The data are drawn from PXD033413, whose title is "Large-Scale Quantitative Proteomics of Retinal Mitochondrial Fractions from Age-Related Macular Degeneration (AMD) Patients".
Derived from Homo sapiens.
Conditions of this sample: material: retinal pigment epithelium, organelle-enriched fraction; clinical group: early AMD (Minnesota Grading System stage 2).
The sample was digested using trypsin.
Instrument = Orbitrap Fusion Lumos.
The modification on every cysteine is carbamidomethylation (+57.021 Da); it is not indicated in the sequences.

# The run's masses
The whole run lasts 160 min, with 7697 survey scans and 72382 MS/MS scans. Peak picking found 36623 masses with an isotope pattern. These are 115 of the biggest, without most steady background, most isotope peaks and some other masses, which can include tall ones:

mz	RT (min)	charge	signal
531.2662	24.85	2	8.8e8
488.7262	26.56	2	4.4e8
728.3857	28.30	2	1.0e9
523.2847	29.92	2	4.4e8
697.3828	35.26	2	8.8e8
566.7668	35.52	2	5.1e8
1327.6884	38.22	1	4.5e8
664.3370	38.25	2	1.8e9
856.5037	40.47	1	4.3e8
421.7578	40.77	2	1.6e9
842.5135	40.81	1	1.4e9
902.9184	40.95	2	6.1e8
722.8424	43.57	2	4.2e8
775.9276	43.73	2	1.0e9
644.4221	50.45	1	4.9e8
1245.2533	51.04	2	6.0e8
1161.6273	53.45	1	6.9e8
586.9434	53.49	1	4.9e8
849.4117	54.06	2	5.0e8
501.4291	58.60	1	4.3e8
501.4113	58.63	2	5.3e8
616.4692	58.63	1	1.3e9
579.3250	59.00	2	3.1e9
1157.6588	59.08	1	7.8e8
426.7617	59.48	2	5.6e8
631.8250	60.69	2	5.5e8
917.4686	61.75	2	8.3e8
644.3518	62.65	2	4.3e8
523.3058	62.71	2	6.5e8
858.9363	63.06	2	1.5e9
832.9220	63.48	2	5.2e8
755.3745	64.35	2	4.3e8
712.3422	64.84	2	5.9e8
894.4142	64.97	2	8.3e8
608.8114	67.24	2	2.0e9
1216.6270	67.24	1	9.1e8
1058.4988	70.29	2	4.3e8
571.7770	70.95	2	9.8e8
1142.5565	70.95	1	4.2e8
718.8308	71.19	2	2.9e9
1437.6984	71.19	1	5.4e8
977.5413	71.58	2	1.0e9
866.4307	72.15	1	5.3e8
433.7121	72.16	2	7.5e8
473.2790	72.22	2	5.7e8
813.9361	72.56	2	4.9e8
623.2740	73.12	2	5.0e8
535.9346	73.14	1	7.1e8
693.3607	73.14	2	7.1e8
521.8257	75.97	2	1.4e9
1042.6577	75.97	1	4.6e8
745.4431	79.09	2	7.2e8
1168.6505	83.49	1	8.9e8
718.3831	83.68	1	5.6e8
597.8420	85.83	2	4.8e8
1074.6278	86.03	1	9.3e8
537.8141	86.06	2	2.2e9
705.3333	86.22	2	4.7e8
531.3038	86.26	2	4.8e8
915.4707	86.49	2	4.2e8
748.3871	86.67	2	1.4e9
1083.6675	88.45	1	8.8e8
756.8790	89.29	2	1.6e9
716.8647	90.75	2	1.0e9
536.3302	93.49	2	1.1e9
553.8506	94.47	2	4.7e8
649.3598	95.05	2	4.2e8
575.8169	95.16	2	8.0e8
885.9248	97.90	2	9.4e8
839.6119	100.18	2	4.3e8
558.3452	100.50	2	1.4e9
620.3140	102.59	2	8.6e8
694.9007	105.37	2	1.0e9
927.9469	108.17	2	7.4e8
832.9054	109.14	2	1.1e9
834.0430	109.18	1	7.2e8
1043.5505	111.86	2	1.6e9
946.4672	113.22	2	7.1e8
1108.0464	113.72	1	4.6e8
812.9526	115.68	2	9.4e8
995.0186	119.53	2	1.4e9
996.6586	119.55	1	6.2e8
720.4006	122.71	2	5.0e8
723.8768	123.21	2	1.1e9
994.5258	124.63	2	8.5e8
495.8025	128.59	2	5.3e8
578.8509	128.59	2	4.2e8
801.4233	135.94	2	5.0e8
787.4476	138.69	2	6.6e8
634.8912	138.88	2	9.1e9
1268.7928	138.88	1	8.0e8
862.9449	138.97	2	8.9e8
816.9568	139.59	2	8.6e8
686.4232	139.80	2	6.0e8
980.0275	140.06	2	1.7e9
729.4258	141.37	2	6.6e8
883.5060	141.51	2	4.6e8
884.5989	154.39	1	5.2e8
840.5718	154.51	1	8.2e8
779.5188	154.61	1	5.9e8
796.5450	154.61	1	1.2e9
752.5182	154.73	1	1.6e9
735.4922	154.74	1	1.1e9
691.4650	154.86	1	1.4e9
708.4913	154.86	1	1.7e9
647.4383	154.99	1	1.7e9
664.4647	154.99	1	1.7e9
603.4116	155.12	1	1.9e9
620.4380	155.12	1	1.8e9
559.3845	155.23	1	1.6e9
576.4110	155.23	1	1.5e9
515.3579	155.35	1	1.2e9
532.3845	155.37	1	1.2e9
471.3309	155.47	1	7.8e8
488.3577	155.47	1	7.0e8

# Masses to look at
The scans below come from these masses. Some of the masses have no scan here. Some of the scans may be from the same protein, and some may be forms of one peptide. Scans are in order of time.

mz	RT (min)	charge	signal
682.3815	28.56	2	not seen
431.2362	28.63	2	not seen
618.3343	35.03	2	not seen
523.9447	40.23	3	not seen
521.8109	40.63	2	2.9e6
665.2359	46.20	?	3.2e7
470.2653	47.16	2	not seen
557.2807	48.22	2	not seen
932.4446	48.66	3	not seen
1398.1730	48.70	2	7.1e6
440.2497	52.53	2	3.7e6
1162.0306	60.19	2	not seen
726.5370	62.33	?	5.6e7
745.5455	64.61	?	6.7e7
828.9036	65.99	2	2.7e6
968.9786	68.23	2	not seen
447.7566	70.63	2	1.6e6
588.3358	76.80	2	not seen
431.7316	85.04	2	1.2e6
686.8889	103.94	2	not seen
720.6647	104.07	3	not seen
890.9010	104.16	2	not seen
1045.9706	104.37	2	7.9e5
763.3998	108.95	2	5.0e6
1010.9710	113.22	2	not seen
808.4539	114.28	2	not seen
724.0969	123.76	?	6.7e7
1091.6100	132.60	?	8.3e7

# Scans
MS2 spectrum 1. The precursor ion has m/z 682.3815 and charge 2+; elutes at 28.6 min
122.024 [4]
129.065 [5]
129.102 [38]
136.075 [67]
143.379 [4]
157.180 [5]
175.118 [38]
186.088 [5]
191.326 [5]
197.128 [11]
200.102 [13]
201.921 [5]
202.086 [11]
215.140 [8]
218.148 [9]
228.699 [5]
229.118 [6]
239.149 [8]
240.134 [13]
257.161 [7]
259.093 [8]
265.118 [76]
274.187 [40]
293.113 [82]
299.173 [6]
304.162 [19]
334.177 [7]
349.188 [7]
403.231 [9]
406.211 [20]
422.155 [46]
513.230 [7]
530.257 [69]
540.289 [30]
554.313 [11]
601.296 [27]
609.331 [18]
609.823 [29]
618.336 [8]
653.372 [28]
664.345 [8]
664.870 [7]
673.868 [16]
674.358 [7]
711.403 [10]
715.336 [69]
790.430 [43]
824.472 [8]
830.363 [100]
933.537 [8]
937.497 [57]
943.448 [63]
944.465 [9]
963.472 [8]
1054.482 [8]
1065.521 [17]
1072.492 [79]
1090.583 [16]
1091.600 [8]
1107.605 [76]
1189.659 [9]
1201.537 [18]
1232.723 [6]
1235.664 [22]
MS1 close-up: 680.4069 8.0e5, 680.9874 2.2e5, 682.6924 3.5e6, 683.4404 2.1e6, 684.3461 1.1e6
Best hit: KQGIFHIHEVR
Estimated confidence: 0.99
Protein: Acyl-coenzyme A thioesterase 9, mitochondrial (ACOT9, Q9Y305)
Ion assignments:
175.118: y1
239.149: b2-H2O
240.134: b2-NH3
257.161: b2
274.187: y2
299.173: QGI internal
403.231: y3
540.289: y4
554.313: y9^2
609.331: y10-H2O^2
609.823: y10-NH3^2
618.336: y10^2
653.372: y5
673.868: precursor-NH3^2
711.403: b6
790.430: y6
824.472: b7
937.497: y7
1090.583: b9
1107.605: y9
1189.659: b10
1235.664: y10

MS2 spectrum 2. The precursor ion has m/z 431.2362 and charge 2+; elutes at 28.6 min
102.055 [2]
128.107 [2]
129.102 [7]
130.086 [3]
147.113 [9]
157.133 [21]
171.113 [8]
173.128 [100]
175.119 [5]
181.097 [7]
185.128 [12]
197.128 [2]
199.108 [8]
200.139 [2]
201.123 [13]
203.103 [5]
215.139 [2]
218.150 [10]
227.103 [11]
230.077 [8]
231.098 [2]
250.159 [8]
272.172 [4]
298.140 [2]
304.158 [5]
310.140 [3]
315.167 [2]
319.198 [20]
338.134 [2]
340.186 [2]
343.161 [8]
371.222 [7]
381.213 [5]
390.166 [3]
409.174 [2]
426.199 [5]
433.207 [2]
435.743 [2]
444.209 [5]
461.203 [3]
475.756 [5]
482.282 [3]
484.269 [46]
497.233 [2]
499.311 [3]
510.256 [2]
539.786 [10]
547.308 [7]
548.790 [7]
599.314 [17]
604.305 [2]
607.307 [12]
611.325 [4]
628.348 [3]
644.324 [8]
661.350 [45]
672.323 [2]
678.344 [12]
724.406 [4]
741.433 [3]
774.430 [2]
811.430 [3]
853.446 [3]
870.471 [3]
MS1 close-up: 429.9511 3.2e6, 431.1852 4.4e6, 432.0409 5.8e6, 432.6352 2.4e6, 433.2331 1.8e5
Best hit: SLNDITAK
Estimated confidence: 0.99
Protein: ATP synthase peripheral stalk subunit OSCP, mitochondrial (ATP5PO, P48047)
Ion assignments:
129.102: y1-H2O
130.086: y1-NH3
147.113: y1
173.128: a2
197.128: IT-H2O internal
200.139: y2-H2O
201.123: b2
215.139: IT internal
218.150: y2
230.077: ND internal
298.140: b3-NH3
315.167: b3
319.198: y3
343.161: LND internal
444.209: NDIT internal
547.308: y5
644.324: b6
661.350: y6
774.430: y7
Probably mixed in: ALAPEYAK (2+, m/z 431.74): b2 185.128, y3 381.213, y4 510.256, y5 607.307, y6 678.344

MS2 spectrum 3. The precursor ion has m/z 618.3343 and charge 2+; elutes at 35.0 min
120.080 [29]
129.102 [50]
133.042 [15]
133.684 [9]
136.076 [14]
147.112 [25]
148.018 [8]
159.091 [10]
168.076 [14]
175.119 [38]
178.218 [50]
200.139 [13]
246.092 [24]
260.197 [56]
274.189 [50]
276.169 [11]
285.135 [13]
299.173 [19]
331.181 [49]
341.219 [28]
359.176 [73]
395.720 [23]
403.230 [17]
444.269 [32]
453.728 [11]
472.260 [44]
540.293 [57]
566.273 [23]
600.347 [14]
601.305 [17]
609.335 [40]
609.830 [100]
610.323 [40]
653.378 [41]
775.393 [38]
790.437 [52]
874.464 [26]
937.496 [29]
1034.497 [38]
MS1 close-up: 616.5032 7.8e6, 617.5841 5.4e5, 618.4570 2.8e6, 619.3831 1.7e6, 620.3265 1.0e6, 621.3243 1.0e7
Relative to scan 1, the neutral mass is about 128.09 Da lighter. Recurring here: that scan's y1, y2, y3, y4, y5, y6 and y7.
Best hit: QGIFHIHEVR
Estimated confidence: 0.99
Protein: Acyl-coenzyme A thioesterase 9, mitochondrial (ACOT9, Q9Y305)
Ion assignments:
120.080: imm. F
168.076: b2-H2O
175.119: y1
274.189: y2
285.135: FH internal
299.173: b3
395.720: y6^2
403.230: y3
540.293: y4
566.273: b5-NH3
609.335: precursor-H2O^2
609.830: precursor-NH3^2
653.378: y5
790.437: y6
937.496: y7

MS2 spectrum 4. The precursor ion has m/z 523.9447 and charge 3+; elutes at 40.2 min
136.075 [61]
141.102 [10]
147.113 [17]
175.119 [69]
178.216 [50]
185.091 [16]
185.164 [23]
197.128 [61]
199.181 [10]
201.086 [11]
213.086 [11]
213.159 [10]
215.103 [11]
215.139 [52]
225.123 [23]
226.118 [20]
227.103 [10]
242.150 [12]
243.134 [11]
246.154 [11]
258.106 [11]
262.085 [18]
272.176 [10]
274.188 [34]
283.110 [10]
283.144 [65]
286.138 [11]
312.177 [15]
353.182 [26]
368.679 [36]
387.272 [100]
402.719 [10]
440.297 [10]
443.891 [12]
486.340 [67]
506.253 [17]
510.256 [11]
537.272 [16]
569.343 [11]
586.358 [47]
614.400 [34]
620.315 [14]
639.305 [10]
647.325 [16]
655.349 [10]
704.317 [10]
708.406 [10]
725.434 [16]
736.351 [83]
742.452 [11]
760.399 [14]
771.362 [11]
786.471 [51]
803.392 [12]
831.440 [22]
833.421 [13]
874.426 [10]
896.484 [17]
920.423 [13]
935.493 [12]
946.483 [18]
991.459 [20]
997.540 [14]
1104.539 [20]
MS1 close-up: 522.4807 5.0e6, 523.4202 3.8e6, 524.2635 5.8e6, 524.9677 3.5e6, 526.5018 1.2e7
Best hit: EIQTTTGNQ[Ammonia-loss]QVLVR
Estimated confidence: 0.45
Other possibilities: EIQTTTGN[Ammonia-loss]QQVLVR - 0.30
The fragments leave the site open.
Protein: Retinol dehydrogenase 11 (RDH11, Q8TC12), if the peptide is right
Ion assignments (top candidate):
175.119: y1
215.139: a2
225.123: b2-H2O
243.134: b2
274.188: y2
353.182: b3-H2O
387.272: y3
486.340: y4
614.400: y5
655.349: y12-H2O^2
708.406: y6-NH3
725.434: y6
896.484: y8
997.540: y9

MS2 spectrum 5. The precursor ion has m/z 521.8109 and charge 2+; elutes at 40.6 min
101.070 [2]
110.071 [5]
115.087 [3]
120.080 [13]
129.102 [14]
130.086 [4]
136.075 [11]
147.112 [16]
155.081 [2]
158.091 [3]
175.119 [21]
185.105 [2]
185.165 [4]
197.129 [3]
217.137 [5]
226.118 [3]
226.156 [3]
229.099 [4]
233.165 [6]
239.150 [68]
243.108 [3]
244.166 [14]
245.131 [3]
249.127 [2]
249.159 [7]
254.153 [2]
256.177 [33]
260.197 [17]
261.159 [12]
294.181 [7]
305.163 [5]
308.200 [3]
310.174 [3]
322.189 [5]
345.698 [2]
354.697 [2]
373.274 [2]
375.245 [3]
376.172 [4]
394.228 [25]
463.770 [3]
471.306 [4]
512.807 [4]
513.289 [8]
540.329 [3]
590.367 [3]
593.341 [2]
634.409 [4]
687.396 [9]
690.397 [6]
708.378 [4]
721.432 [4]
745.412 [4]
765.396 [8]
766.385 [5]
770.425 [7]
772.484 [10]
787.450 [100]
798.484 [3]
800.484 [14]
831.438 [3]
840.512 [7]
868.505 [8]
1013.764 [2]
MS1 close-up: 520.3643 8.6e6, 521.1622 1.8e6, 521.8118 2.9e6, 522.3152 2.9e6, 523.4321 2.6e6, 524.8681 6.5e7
Best hit: VRPPLASFR
Estimated confidence: 0.99
Protein: Chloride channel protein 2 (CLCN2, P51788)
Ion assignments:
120.080: imm. F
158.091: y1-NH3
175.119: y1
239.150: b2-NH3
256.177: b2
305.163: y2-NH3
308.200: PPL internal
322.189: y2
345.698: y6^2
394.228: y7^2
463.770: y8-NH3^2
512.807: precursor-H2O^2
513.289: precursor-NH3^2
593.341: y5
634.409: b6
690.397: y6
721.432: b7
770.425: y7-NH3
787.450: y7
840.512: a8
868.505: b8

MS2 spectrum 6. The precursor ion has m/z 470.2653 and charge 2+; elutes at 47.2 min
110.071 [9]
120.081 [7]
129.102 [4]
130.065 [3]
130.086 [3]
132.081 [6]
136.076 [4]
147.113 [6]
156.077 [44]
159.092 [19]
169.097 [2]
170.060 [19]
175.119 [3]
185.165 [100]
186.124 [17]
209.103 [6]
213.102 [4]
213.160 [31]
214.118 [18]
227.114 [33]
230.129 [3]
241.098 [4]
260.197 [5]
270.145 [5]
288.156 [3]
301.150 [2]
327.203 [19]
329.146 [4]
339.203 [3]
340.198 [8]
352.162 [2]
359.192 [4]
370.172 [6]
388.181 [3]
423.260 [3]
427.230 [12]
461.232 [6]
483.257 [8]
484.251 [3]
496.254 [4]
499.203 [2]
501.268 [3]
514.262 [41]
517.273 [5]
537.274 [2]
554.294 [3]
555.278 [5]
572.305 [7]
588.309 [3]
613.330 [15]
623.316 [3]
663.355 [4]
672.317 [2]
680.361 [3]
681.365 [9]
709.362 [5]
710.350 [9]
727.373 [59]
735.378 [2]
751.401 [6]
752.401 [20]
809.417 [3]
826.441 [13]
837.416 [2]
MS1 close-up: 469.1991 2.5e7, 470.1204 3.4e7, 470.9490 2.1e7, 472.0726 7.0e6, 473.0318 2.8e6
Best hit: IVNVSSLAH
Estimated confidence: 0.99
Protein: Retinol dehydrogenase 11 (RDH11, Q8TC12)
Ion assignments:
110.071: imm. H
156.077: y1
185.165: a2
209.103: y2-H2O
213.160: b2
214.118: y4^2
227.114: y2
270.145: SSL-H2O internal
288.156: SSL internal
301.150: NVS internal
327.203: b3
340.198: y3
359.192: SSLA internal
388.181: NVSS internal
427.230: y4
496.254: y5-H2O
514.262: y5
613.330: y6
709.362: y7-H2O
710.350: y7-NH3
727.373: y7
809.417: y8-NH3
826.441: y8

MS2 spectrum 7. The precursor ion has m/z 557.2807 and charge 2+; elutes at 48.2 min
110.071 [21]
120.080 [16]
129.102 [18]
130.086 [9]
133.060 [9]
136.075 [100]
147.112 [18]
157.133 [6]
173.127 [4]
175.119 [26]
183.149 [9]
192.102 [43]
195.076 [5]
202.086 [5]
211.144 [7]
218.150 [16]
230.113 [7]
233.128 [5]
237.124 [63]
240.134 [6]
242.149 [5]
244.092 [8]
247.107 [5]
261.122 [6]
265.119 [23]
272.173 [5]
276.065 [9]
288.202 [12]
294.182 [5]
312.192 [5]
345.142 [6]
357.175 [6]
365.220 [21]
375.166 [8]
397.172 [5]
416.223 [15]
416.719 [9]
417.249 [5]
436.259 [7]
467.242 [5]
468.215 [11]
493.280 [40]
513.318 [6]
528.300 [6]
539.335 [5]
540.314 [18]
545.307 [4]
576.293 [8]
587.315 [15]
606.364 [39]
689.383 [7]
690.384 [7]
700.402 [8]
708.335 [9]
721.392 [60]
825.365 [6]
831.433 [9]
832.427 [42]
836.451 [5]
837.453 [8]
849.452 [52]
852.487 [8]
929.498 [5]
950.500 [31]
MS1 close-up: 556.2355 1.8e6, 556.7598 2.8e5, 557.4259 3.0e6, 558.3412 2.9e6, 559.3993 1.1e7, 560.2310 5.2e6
Best hit: YTQDLGAFAK
Estimated confidence: 0.99
Protein: Chloride channel protein 2 (CLCN2, P51788)
Ion assignments:
120.080: imm. F
129.102: y1-H2O
130.086: y1-NH3
136.075: imm. Y
147.112: y1
218.150: y2
230.113: TQ internal
237.124: a2
242.149: LGA internal
244.092: QD internal
247.107: b2-H2O
265.119: b2
345.142: TQD internal
365.220: y3
375.166: b3-H2O
416.223: y8-H2O^2
416.719: y8-NH3^2
436.259: y4
467.242: y9-NH3^2
493.280: y5
606.364: y6
721.392: y7
831.433: y8-H2O
832.427: y8-NH3
849.452: y8
950.500: y9

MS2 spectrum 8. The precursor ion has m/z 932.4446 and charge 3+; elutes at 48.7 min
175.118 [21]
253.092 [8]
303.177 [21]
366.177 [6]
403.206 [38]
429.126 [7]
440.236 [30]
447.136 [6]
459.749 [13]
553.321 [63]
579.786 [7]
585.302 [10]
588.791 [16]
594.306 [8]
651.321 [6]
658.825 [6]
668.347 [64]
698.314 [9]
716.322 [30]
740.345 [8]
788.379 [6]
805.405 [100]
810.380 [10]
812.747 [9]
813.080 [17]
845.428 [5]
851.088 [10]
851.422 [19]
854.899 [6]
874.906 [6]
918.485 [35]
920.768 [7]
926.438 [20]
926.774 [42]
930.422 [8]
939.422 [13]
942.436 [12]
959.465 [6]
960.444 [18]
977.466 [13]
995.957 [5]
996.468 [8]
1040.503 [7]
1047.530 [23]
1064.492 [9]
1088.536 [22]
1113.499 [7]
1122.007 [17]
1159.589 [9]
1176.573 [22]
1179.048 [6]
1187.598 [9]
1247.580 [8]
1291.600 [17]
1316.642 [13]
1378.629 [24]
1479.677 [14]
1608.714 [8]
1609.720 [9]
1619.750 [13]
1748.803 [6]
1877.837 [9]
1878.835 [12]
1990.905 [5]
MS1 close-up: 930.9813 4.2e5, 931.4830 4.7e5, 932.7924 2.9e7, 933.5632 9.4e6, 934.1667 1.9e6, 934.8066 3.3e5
Best hit: EDDSIRPFKVETSDEEIHDLHQR
Estimated confidence: 0.99
Protein: Epoxide hydrolase 1 (EPHX1, P07099)
Ion assignments:
175.118: y1
253.092: HD internal
303.177: y2
366.177: IHD internal
403.206: y6^2
429.126: b4-H2O
440.236: y3
447.136: b4
459.749: y7^2
553.321: y4
579.786: y9-H2O^2
585.302: b10-H2O^2
588.791: y9^2
594.306: b10^2
651.321: y5-NH3
658.825: b11^2
668.347: y5
698.314: b6-H2O
716.322: b6
740.345: y12^2
788.379: y6-NH3
805.405: y6
810.380: b14^2
812.747: y20^3
813.080: y20^3+i
851.088: y21^3
851.422: y21^3+i
874.906: b15^2
918.485: y7
926.438: precursor-H2O^3
926.774: precursor-NH3^3
930.422: b16-H2O^2
939.422: b16^2
942.436: b8-H2O
960.444: b8
995.957: b17^2
996.468: b17^2+i
1040.503: y17^2
1047.530: y8
1064.492: b18^2
1088.536: b9
1113.499: b19-NH3^2
1122.007: b19^2
1176.573: y9
1187.598: b10
1291.600: y10
1316.642: b11
1378.629: y11
1479.677: y12
1608.714: y13
1609.720: y13+i
1619.750: b14
1748.803: b15
1877.837: b16
1878.835: b16+i
1990.905: b17

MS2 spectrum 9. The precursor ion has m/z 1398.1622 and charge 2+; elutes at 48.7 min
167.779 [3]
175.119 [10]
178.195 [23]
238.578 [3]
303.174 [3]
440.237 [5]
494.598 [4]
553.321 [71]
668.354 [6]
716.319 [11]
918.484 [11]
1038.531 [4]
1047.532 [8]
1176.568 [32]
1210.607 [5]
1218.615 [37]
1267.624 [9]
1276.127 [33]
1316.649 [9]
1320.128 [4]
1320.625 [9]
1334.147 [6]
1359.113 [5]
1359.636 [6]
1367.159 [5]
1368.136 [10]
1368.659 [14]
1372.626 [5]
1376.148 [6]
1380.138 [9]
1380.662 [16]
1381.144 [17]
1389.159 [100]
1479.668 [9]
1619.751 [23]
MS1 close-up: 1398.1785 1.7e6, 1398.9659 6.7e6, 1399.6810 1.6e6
Same neutral mass as scan 8, in a different charge state and at about the same time. Recurring here: that scan's y2, y3, y4, y5, y7, y8, y9 and y12.
Best hit: EDDSIRPFKVETSDEEIHDLHQR
Estimated confidence: 0.99
Protein: Epoxide hydrolase 1 (EPHX1, P07099)
Ion assignments:
175.119: y1
303.174: y2
440.237: y3
553.321: y4
668.354: y5
716.319: b6
918.484: y7
1047.532: y8
1176.568: y9
1218.615: y20^2
1267.624: y21-NH3^2
1276.127: y21^2
1316.649: b11
1389.159: precursor-H2O^2
1479.668: y12
1619.751: b14

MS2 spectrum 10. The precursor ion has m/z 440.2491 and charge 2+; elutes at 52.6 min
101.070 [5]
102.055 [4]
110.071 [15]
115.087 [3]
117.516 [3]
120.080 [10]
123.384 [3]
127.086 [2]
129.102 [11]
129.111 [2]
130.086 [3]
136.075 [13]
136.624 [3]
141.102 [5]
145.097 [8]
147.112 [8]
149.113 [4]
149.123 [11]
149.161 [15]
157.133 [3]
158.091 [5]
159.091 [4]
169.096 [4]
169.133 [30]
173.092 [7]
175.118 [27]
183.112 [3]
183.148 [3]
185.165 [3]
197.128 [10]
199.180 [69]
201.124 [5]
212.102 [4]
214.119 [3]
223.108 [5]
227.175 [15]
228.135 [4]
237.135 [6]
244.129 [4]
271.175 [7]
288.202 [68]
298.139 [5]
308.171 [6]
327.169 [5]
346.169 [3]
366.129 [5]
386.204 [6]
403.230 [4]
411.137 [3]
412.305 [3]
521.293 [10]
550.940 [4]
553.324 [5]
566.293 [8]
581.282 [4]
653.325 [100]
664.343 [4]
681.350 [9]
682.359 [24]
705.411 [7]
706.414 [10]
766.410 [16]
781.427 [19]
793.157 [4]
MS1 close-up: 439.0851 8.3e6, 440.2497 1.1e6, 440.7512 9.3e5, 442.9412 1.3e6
Best hit: LISYDLR
Estimated confidence: 0.99
Protein: Hormone-sensitive lipase (LIPE, Q05469)
Ion assignments:
136.075: imm. Y
158.091: y1-NH3
175.118: y1
183.112: IS-H2O internal
199.180: a2
201.124: IS internal
227.175: b2
271.175: y2-NH3
288.202: y2
327.169: y5^2
366.129: SYD internal
386.204: y3-NH3
403.230: y3
566.293: y4
653.325: y5
766.410: y6

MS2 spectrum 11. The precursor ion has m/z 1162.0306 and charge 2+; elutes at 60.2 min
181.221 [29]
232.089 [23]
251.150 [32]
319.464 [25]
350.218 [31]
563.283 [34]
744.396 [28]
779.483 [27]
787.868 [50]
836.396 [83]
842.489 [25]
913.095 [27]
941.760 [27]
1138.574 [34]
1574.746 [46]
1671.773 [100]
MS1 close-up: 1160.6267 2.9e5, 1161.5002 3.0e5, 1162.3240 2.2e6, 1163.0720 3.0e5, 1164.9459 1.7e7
Best hit: SLFCGSPPPEAASEKLESCEK
Estimated confidence: 0.60
Protein: Chloride channel protein 2 (CLCN2, P51788), if the peptide is right
Ion assignments:
563.283: PPPEAA internal
787.868: y14^2
836.396: b16^2
1574.746: y14
1671.773: b16

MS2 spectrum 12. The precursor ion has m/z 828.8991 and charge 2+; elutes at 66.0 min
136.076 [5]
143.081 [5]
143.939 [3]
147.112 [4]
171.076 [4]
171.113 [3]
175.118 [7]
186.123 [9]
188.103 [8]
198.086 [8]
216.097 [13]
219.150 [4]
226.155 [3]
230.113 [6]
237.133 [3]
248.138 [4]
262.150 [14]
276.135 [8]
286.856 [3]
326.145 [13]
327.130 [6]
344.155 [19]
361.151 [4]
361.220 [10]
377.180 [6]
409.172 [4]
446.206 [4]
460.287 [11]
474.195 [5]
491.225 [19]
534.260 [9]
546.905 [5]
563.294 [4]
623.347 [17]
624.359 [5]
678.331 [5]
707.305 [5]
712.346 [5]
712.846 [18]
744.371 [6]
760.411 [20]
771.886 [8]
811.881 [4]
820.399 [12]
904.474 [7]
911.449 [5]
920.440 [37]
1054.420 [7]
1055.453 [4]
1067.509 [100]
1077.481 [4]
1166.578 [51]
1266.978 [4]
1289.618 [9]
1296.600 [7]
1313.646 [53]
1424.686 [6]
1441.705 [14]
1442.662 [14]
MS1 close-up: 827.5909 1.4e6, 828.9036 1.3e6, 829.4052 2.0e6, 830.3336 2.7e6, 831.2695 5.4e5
Best hit: NTQFVFCHYVVSR
Estimated confidence: 0.99
Protein: Sterol 26-hydroxylase, mitochondrial (CYP27A1, Q02318)
Ion assignments:
136.076: imm. Y
175.118: y1
188.103: a2
198.086: b2-H2O
216.097: b2
230.113: TQ internal
248.138: QF-CO internal
262.150: y2
276.135: QF internal
326.145: b3-H2O
327.130: b3-NH3
344.155: b3
361.220: y3
377.180: TQF internal
460.287: y4
474.195: b4-NH3
491.225: b4
534.260: y8^2
623.347: y5
712.346: y11-H2O^2
712.846: y11-NH3^2
760.411: y6
771.886: y12^2
820.399: precursor-NH3^2
920.440: y7
1067.509: y8
1166.578: y9
1296.600: b10
1313.646: y10
1424.686: y11-NH3
1441.705: y11

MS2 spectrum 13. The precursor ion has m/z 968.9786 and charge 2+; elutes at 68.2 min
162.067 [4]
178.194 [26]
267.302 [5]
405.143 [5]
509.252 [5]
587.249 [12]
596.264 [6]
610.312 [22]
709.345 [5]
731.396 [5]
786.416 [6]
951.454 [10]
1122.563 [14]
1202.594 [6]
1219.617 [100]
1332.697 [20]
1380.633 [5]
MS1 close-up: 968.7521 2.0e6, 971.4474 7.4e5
Best hit: SGMESILPPSAHELAQNR
Estimated confidence: 0.60
Protein: Patatin-like phospholipase domain-containing protein 4 (PNPLA4, P41247), if the peptide is right
Ion assignments:
405.143: b4
587.249: b6-H2O
610.312: y11^2
1122.563: y10
1202.594: y11-NH3
1219.617: y11
1332.697: y12

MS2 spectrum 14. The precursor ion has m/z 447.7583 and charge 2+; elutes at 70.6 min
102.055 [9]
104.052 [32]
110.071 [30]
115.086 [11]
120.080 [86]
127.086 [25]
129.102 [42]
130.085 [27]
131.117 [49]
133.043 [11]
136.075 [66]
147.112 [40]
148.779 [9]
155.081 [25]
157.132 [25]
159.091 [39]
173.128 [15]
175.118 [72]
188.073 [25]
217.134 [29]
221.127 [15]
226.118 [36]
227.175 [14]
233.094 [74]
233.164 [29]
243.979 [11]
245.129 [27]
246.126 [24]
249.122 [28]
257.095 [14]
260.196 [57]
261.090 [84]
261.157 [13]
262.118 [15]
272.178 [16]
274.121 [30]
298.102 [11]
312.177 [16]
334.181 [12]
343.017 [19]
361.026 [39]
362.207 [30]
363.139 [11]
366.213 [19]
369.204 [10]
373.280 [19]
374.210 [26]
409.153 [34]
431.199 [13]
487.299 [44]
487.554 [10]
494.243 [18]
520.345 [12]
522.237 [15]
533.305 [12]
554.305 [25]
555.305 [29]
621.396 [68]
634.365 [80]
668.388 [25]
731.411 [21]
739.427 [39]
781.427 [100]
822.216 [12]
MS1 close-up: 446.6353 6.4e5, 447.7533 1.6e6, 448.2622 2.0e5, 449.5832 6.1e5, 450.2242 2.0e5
Best hit: LCTFILK
Estimated confidence: 0.99
Protein: Eukaryotic translation initiation factor 5 (EIF5, P55010)
Ion assignments:
120.080: imm. F
129.102: y1-H2O
130.085: y1-NH3
133.043: imm. C(cam)
147.112: y1
246.126: a2
260.196: y2
274.121: b2
362.207: TFI internal
373.280: y3
409.153: CTF internal
494.243: a4
520.345: y4
522.237: b4
621.396: y5
781.427: y6

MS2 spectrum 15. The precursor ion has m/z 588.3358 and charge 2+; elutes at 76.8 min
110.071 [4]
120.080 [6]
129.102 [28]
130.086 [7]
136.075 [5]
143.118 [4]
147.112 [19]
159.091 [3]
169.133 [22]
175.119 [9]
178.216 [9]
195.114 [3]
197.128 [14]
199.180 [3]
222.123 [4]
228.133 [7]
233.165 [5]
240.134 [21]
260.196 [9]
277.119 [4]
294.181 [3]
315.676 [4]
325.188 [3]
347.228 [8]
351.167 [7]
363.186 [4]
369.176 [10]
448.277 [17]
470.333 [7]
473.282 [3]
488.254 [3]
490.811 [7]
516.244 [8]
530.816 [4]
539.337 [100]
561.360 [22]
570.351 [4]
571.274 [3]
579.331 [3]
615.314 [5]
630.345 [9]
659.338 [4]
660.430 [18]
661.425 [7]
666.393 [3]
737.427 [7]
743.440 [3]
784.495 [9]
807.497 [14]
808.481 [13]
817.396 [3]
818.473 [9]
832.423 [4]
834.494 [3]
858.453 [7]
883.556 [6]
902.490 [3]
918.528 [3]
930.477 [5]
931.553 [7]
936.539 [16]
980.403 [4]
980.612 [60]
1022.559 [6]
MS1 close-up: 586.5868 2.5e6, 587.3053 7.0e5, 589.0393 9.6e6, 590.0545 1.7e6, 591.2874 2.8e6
Best hit: [Gln->pyro-Glu]-QKEFVITSLK
Estimated confidence: 0.99
Protein: Endoplasmic reticulum transmembrane helix translocase (ATP13A1, Q9HD20)
Ion assignments:
120.080: imm. F
129.102: y1-H2O
130.086: y1-NH3
147.112: y1
222.123: b2-H2O
240.134: b2
260.196: y2
347.228: y3
351.167: b3-H2O
369.176: b3
448.277: y4
516.244: b4
561.360: y5
579.331: precursor-H2O^2
615.314: b5
660.430: y6
807.497: y7
918.528: y8-H2O
936.539: y8
Probably mixed in: VPPVQVSPLIK (2+, m/z 588.87): b2 197.128, b3 294.181, y4 470.333, y7 784.495, y8 883.556, y9 980.612

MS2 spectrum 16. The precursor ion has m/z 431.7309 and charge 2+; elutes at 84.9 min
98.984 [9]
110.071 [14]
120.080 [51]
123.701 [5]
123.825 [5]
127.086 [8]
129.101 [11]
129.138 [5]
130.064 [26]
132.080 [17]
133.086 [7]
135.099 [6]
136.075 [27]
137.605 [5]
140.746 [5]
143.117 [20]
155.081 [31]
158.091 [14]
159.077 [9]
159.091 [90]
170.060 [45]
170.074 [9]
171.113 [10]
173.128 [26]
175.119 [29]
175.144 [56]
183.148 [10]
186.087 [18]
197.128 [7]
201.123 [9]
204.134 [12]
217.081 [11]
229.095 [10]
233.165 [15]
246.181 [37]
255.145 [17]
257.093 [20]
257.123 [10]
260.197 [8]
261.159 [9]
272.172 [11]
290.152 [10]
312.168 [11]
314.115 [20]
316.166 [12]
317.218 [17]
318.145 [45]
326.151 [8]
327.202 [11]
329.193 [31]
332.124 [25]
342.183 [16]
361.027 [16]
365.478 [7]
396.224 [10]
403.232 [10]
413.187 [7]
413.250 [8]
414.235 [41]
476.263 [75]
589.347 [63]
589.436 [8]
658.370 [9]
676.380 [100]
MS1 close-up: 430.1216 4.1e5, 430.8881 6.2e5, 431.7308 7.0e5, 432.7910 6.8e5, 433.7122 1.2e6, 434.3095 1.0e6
Best hit: WSLFGPR
Estimated confidence: 0.99
Protein: Putative monooxygenase p33MONOX (KIAA1191, Q96A73)
Ion assignments:
120.080: imm. F
158.091: y1-NH3
159.091: imm. W
175.119: y1
255.145: y2-NH3
272.172: y2
312.168: y3-NH3
329.193: y3
476.263: y4
589.347: y5
658.370: y6-H2O
676.380: y6

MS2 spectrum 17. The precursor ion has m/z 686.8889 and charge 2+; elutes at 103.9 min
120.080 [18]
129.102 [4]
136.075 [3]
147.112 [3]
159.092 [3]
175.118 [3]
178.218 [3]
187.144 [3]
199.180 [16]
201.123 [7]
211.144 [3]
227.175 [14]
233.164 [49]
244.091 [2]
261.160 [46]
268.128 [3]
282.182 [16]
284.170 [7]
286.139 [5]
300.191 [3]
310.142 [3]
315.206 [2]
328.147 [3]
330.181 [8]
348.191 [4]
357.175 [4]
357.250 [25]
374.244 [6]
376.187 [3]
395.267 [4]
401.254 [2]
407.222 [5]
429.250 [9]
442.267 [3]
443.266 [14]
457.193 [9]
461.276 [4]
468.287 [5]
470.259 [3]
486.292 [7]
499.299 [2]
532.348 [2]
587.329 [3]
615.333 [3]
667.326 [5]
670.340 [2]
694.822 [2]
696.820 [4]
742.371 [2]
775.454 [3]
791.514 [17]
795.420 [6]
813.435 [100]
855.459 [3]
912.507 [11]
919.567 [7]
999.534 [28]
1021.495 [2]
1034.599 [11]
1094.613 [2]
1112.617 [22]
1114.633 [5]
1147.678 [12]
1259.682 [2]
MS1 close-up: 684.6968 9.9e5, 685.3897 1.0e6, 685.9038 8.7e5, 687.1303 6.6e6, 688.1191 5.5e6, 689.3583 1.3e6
Best hit: LFLSVPTEEPLK
Estimated confidence: 0.99
Protein: GRAM domain-containing protein 2B (GRAMD2B, Q96HH9)
Ion assignments:
120.080: imm. F
129.102: y1-H2O
147.112: y1
201.123: LS internal
211.144: PL internal
233.164: a2
261.160: b2
282.182: LSV-H2O internal
300.191: LSV internal
330.181: FLS-H2O internal
348.191: FLS internal
357.250: y3
374.244: b3
407.222: y7^2
443.266: b4-H2O
457.193: PTEE internal
461.276: b4
486.292: y4
615.333: y5
667.326: PTEEPL internal
795.420: y7-H2O
813.435: y7
912.507: y8
999.534: y9
1094.613: y10-H2O
1112.617: y10
1259.682: y11

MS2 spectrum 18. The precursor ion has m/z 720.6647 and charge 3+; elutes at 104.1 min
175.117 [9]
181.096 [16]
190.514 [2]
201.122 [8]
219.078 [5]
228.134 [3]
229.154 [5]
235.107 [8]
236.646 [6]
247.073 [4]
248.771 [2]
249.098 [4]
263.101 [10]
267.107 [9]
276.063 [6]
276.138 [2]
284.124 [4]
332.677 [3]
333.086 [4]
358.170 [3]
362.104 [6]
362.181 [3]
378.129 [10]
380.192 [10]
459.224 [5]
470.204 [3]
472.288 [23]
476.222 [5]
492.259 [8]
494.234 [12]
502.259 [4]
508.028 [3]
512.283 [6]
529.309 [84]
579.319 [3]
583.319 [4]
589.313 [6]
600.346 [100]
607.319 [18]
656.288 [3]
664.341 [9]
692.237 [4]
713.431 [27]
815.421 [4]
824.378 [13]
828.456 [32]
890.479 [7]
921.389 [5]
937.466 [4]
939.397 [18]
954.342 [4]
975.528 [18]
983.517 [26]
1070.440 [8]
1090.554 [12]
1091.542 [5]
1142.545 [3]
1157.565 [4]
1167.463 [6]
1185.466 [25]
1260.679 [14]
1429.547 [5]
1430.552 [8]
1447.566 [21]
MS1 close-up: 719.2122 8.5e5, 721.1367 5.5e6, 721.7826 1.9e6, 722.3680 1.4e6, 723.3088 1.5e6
Best hit: EHINLGCDMDFDIAGPSIR
Estimated confidence: 0.99
Protein: Non-selective voltage-gated ion channel VDAC1 (VDAC1, P21796)
Ion assignments:
175.117: y1
201.122: SI internal
219.078: DM-CO internal
228.134: y4-NH3^2
235.107: DF-CO internal
236.646: y4^2
247.073: DM internal
249.098: b2-H2O
263.101: DF internal
267.107: b2
276.063: CD internal
332.677: b6^2
333.086: GCD internal
362.104: DMD internal
362.181: b3-H2O
378.129: DFD internal
380.192: b3
470.204: b8^2
472.288: y4
476.222: b4-H2O
494.234: b4
512.283: y5-NH3
529.309: y5
583.319: y6-NH3
589.313: b5-H2O
600.346: y6
607.319: b5
664.341: b6
713.431: y7
824.378: b7
828.456: y8
921.389: b8-H2O
939.397: b8
975.528: y9
1070.440: b9
1090.554: y10
1167.463: b10-H2O
1185.466: b10
1429.547: b12-H2O
1430.552: b12-H2O+i
1447.566: b12

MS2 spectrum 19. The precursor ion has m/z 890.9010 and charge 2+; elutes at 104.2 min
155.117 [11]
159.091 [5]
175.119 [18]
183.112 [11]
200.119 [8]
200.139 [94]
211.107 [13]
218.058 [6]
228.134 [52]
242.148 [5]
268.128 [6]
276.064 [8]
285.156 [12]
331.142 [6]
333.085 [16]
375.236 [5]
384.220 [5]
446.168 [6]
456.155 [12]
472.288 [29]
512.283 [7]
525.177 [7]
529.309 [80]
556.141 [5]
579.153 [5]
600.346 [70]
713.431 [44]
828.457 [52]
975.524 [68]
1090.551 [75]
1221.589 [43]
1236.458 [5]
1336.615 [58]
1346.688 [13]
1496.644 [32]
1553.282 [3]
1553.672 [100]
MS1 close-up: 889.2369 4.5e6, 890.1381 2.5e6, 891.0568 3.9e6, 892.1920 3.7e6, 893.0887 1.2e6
Compared with scan 18, the neutral mass is about 379.18 Da lighter. Recurring here: that scan's y1, y4, y5, y6, y7, y8, y9 and y10. Moved by the same mass: scan 18's b5 to 228.134 (b2 here), b6 to 285.156 (b3 here).
Best hit: NLGCDMDFDIAGPSIR
Estimated confidence: 0.99
Protein: Non-selective voltage-gated ion channel VDAC1 (VDAC1, P21796)
Ion assignments:
175.119: y1
200.139: a2
211.107: b2-NH3
218.058: GC internal
228.134: b2
242.148: IAG internal
268.128: b3-NH3
276.064: CD internal
285.156: b3
331.142: LGC internal
333.085: GCD internal
375.236: y3
446.168: LGCD internal
472.288: y4
512.283: y5-NH3
529.309: y5
600.346: y6
713.431: y7
828.457: y8
975.524: y9
1090.551: y10
1221.589: y11
1336.615: y12
1496.644: y13
1553.672: y14

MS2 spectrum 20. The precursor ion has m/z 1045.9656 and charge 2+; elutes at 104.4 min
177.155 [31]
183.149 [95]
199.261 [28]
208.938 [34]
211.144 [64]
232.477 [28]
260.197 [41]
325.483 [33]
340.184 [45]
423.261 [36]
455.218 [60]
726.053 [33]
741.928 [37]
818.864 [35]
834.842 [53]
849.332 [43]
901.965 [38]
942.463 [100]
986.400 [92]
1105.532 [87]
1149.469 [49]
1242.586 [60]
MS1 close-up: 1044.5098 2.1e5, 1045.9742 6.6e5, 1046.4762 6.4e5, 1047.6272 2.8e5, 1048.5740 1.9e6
Best hit: PLEDSCFHYGFNSNYLK
Estimated confidence: 0.99
Protein: Epoxide hydrolase 1 (EPHX1, P07099)
Ion assignments:
183.149: a2
211.144: b2
260.197: y2
340.184: b3
423.261: y3
455.218: b4
818.864: y13^2
834.842: b14^2
849.332: b7
942.463: y8
986.400: b8
1105.532: y9
1149.469: b9
1242.586: y10

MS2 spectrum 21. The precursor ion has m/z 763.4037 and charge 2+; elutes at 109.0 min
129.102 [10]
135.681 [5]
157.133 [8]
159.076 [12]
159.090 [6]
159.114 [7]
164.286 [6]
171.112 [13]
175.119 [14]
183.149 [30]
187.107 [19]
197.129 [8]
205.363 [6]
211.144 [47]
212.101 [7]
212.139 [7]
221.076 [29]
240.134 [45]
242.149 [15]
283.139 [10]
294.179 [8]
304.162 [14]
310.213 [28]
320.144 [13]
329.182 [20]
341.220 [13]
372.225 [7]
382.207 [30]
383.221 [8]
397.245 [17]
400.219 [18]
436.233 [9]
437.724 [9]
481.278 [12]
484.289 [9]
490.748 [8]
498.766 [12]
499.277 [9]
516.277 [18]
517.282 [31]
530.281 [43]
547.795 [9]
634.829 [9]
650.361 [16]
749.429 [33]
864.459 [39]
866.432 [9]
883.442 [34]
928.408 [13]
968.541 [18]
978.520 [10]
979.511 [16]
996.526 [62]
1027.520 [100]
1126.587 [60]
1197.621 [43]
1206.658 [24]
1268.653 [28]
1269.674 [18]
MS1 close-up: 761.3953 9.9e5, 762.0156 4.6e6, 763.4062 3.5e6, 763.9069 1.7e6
Best hit: GTVAAVYDVTLNFR
Estimated confidence: 0.99
Protein: 1-acyl-sn-glycerol-3-phosphate acyltransferase gamma (AGPAT3, Q9NRZ7)
Ion assignments:
159.076: b2
171.112: VA internal
175.119: y1
240.134: b3-H2O
242.149: VAA internal
329.182: b4
341.220: VAAV internal
372.225: a5
382.207: b5-H2O
400.219: b5
436.233: y3
481.278: b6-H2O
634.829: y11^2
650.361: y5
749.429: y6
864.459: y7
1027.520: y8
1126.587: y9
1197.621: y10
1268.653: y11

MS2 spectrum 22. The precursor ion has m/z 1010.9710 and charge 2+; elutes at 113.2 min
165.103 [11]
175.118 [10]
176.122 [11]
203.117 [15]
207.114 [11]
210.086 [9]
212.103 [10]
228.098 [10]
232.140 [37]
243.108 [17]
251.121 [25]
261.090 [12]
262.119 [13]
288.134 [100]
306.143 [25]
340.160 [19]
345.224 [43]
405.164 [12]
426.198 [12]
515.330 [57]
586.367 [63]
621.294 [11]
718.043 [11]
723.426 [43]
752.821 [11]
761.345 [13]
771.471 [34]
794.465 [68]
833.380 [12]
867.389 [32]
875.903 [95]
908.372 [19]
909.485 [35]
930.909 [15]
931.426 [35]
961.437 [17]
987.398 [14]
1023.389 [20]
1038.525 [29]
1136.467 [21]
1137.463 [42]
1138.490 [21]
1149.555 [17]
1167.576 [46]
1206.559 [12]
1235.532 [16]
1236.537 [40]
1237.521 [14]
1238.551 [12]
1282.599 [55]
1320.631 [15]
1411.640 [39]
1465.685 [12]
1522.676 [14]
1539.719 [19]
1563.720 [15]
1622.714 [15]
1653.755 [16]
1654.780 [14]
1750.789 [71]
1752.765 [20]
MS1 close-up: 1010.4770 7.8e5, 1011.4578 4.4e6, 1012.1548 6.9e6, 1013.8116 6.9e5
Best hit: no confident match
Seems to contain ions of: ASFMGSTFNISLNKEEMEFQPNQEDEEDAHAGIIGR (4+, m/z 1011.21): y1 175.118, y2 232.140, b3 306.143, y3 345.224, y5 515.330, y6 586.367, y7 723.426, y8 794.465, y9 909.485, y11 1167.576, y12 1282.599, y13 1411.640, y15 1653.755, y16 1750.789

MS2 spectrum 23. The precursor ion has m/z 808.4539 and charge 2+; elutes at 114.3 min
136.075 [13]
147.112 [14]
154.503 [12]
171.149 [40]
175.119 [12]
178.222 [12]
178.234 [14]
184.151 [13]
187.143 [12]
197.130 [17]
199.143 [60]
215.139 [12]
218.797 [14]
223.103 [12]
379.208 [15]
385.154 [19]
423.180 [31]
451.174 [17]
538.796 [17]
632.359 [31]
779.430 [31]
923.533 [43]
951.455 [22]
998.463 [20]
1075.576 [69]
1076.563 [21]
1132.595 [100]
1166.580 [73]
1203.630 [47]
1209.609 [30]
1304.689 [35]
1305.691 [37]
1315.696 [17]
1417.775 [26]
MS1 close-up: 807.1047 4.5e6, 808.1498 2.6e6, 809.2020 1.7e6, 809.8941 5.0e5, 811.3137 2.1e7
Best hit: VVLTAGPAQFGLDLSK
Estimated confidence: 0.99
Protein: ER degradation-enhancing alpha-mannosidase-like protein 3 (EDEM3, Q9BZQ6)
Ion assignments:
147.112: y1
171.149: a2
187.143: LT-CO internal
197.130: LT-H2O internal
199.143: b2
215.139: LT internal
632.359: y6
779.430: y7
1075.576: y10
1132.595: y11
1203.630: y12
1304.689: y13
1305.691: y13+i
1417.775: y14

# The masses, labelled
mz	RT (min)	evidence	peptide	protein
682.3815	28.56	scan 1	KQGIFHIHEVR	ACOT9
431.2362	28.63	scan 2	SLNDITAK	ATP5PO
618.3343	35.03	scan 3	QGIFHIHEVR	ACOT9
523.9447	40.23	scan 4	EIQTTTGNQ[Ammonia-loss]QVLVR (only a guess)	RDH11, if the peptide is right
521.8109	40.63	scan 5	VRPPLASFR	CLCN2
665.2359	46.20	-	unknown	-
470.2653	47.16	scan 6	IVNVSSLAH	RDH11
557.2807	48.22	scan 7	YTQDLGAFAK	CLCN2
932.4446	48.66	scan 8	EDDSIRPFKVETSDEEIHDLHQR	EPHX1
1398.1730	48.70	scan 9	EDDSIRPFKVETSDEEIHDLHQR	EPHX1
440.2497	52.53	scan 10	LISYDLR	LIPE
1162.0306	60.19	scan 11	SLFCGSPPPEAASEKLESCEK (uncertain)	CLCN2, if the peptide is right
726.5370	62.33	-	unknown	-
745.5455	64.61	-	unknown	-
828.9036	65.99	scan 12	NTQFVFCHYVVSR	CYP27A1
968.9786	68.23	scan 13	SGMESILPPSAHELAQNR (uncertain)	PNPLA4, if the peptide is right
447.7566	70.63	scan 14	LCTFILK	EIF5
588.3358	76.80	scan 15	[Gln->pyro-Glu]-QKEFVITSLK	ATP13A1
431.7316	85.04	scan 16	WSLFGPR	KIAA1191
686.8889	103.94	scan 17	LFLSVPTEEPLK	GRAMD2B
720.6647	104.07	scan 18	EHINLGCDMDFDIAGPSIR	VDAC1
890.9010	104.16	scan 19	NLGCDMDFDIAGPSIR	VDAC1
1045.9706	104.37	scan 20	PLEDSCFHYGFNSNYLK	EPHX1
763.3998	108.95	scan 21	GTVAAVYDVTLNFR	AGPAT3
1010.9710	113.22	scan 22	unknown	-
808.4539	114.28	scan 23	VVLTAGPAQFGLDLSK	EDEM3
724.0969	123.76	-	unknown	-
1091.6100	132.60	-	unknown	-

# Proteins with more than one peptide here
- Scans 1 and 3: 2 peptides of Acyl-coenzyme A thioesterase 9, mitochondrial (ACOT9, Q9Y305). These scans cover residues 31-41 of its 439 residues.
- Scans 5 and 7: 2 peptides of Chloride channel protein 2 (CLCN2, P51788). These scans cover residues 26-35 and 850-858 of its 898 residues. Scan 11 may belong here too.
- Scans 8, 9 and 20: 2 peptides of Epoxide hydrolase 1 (EPHX1, P07099). These scans cover residues 44-66 and 75-91 of its 455 residues.
- Scans 18 and 19: 2 peptides of Non-selective voltage-gated ion channel VDAC1 (VDAC1, P21796). These scans cover residues 121-139 of its 283 residues.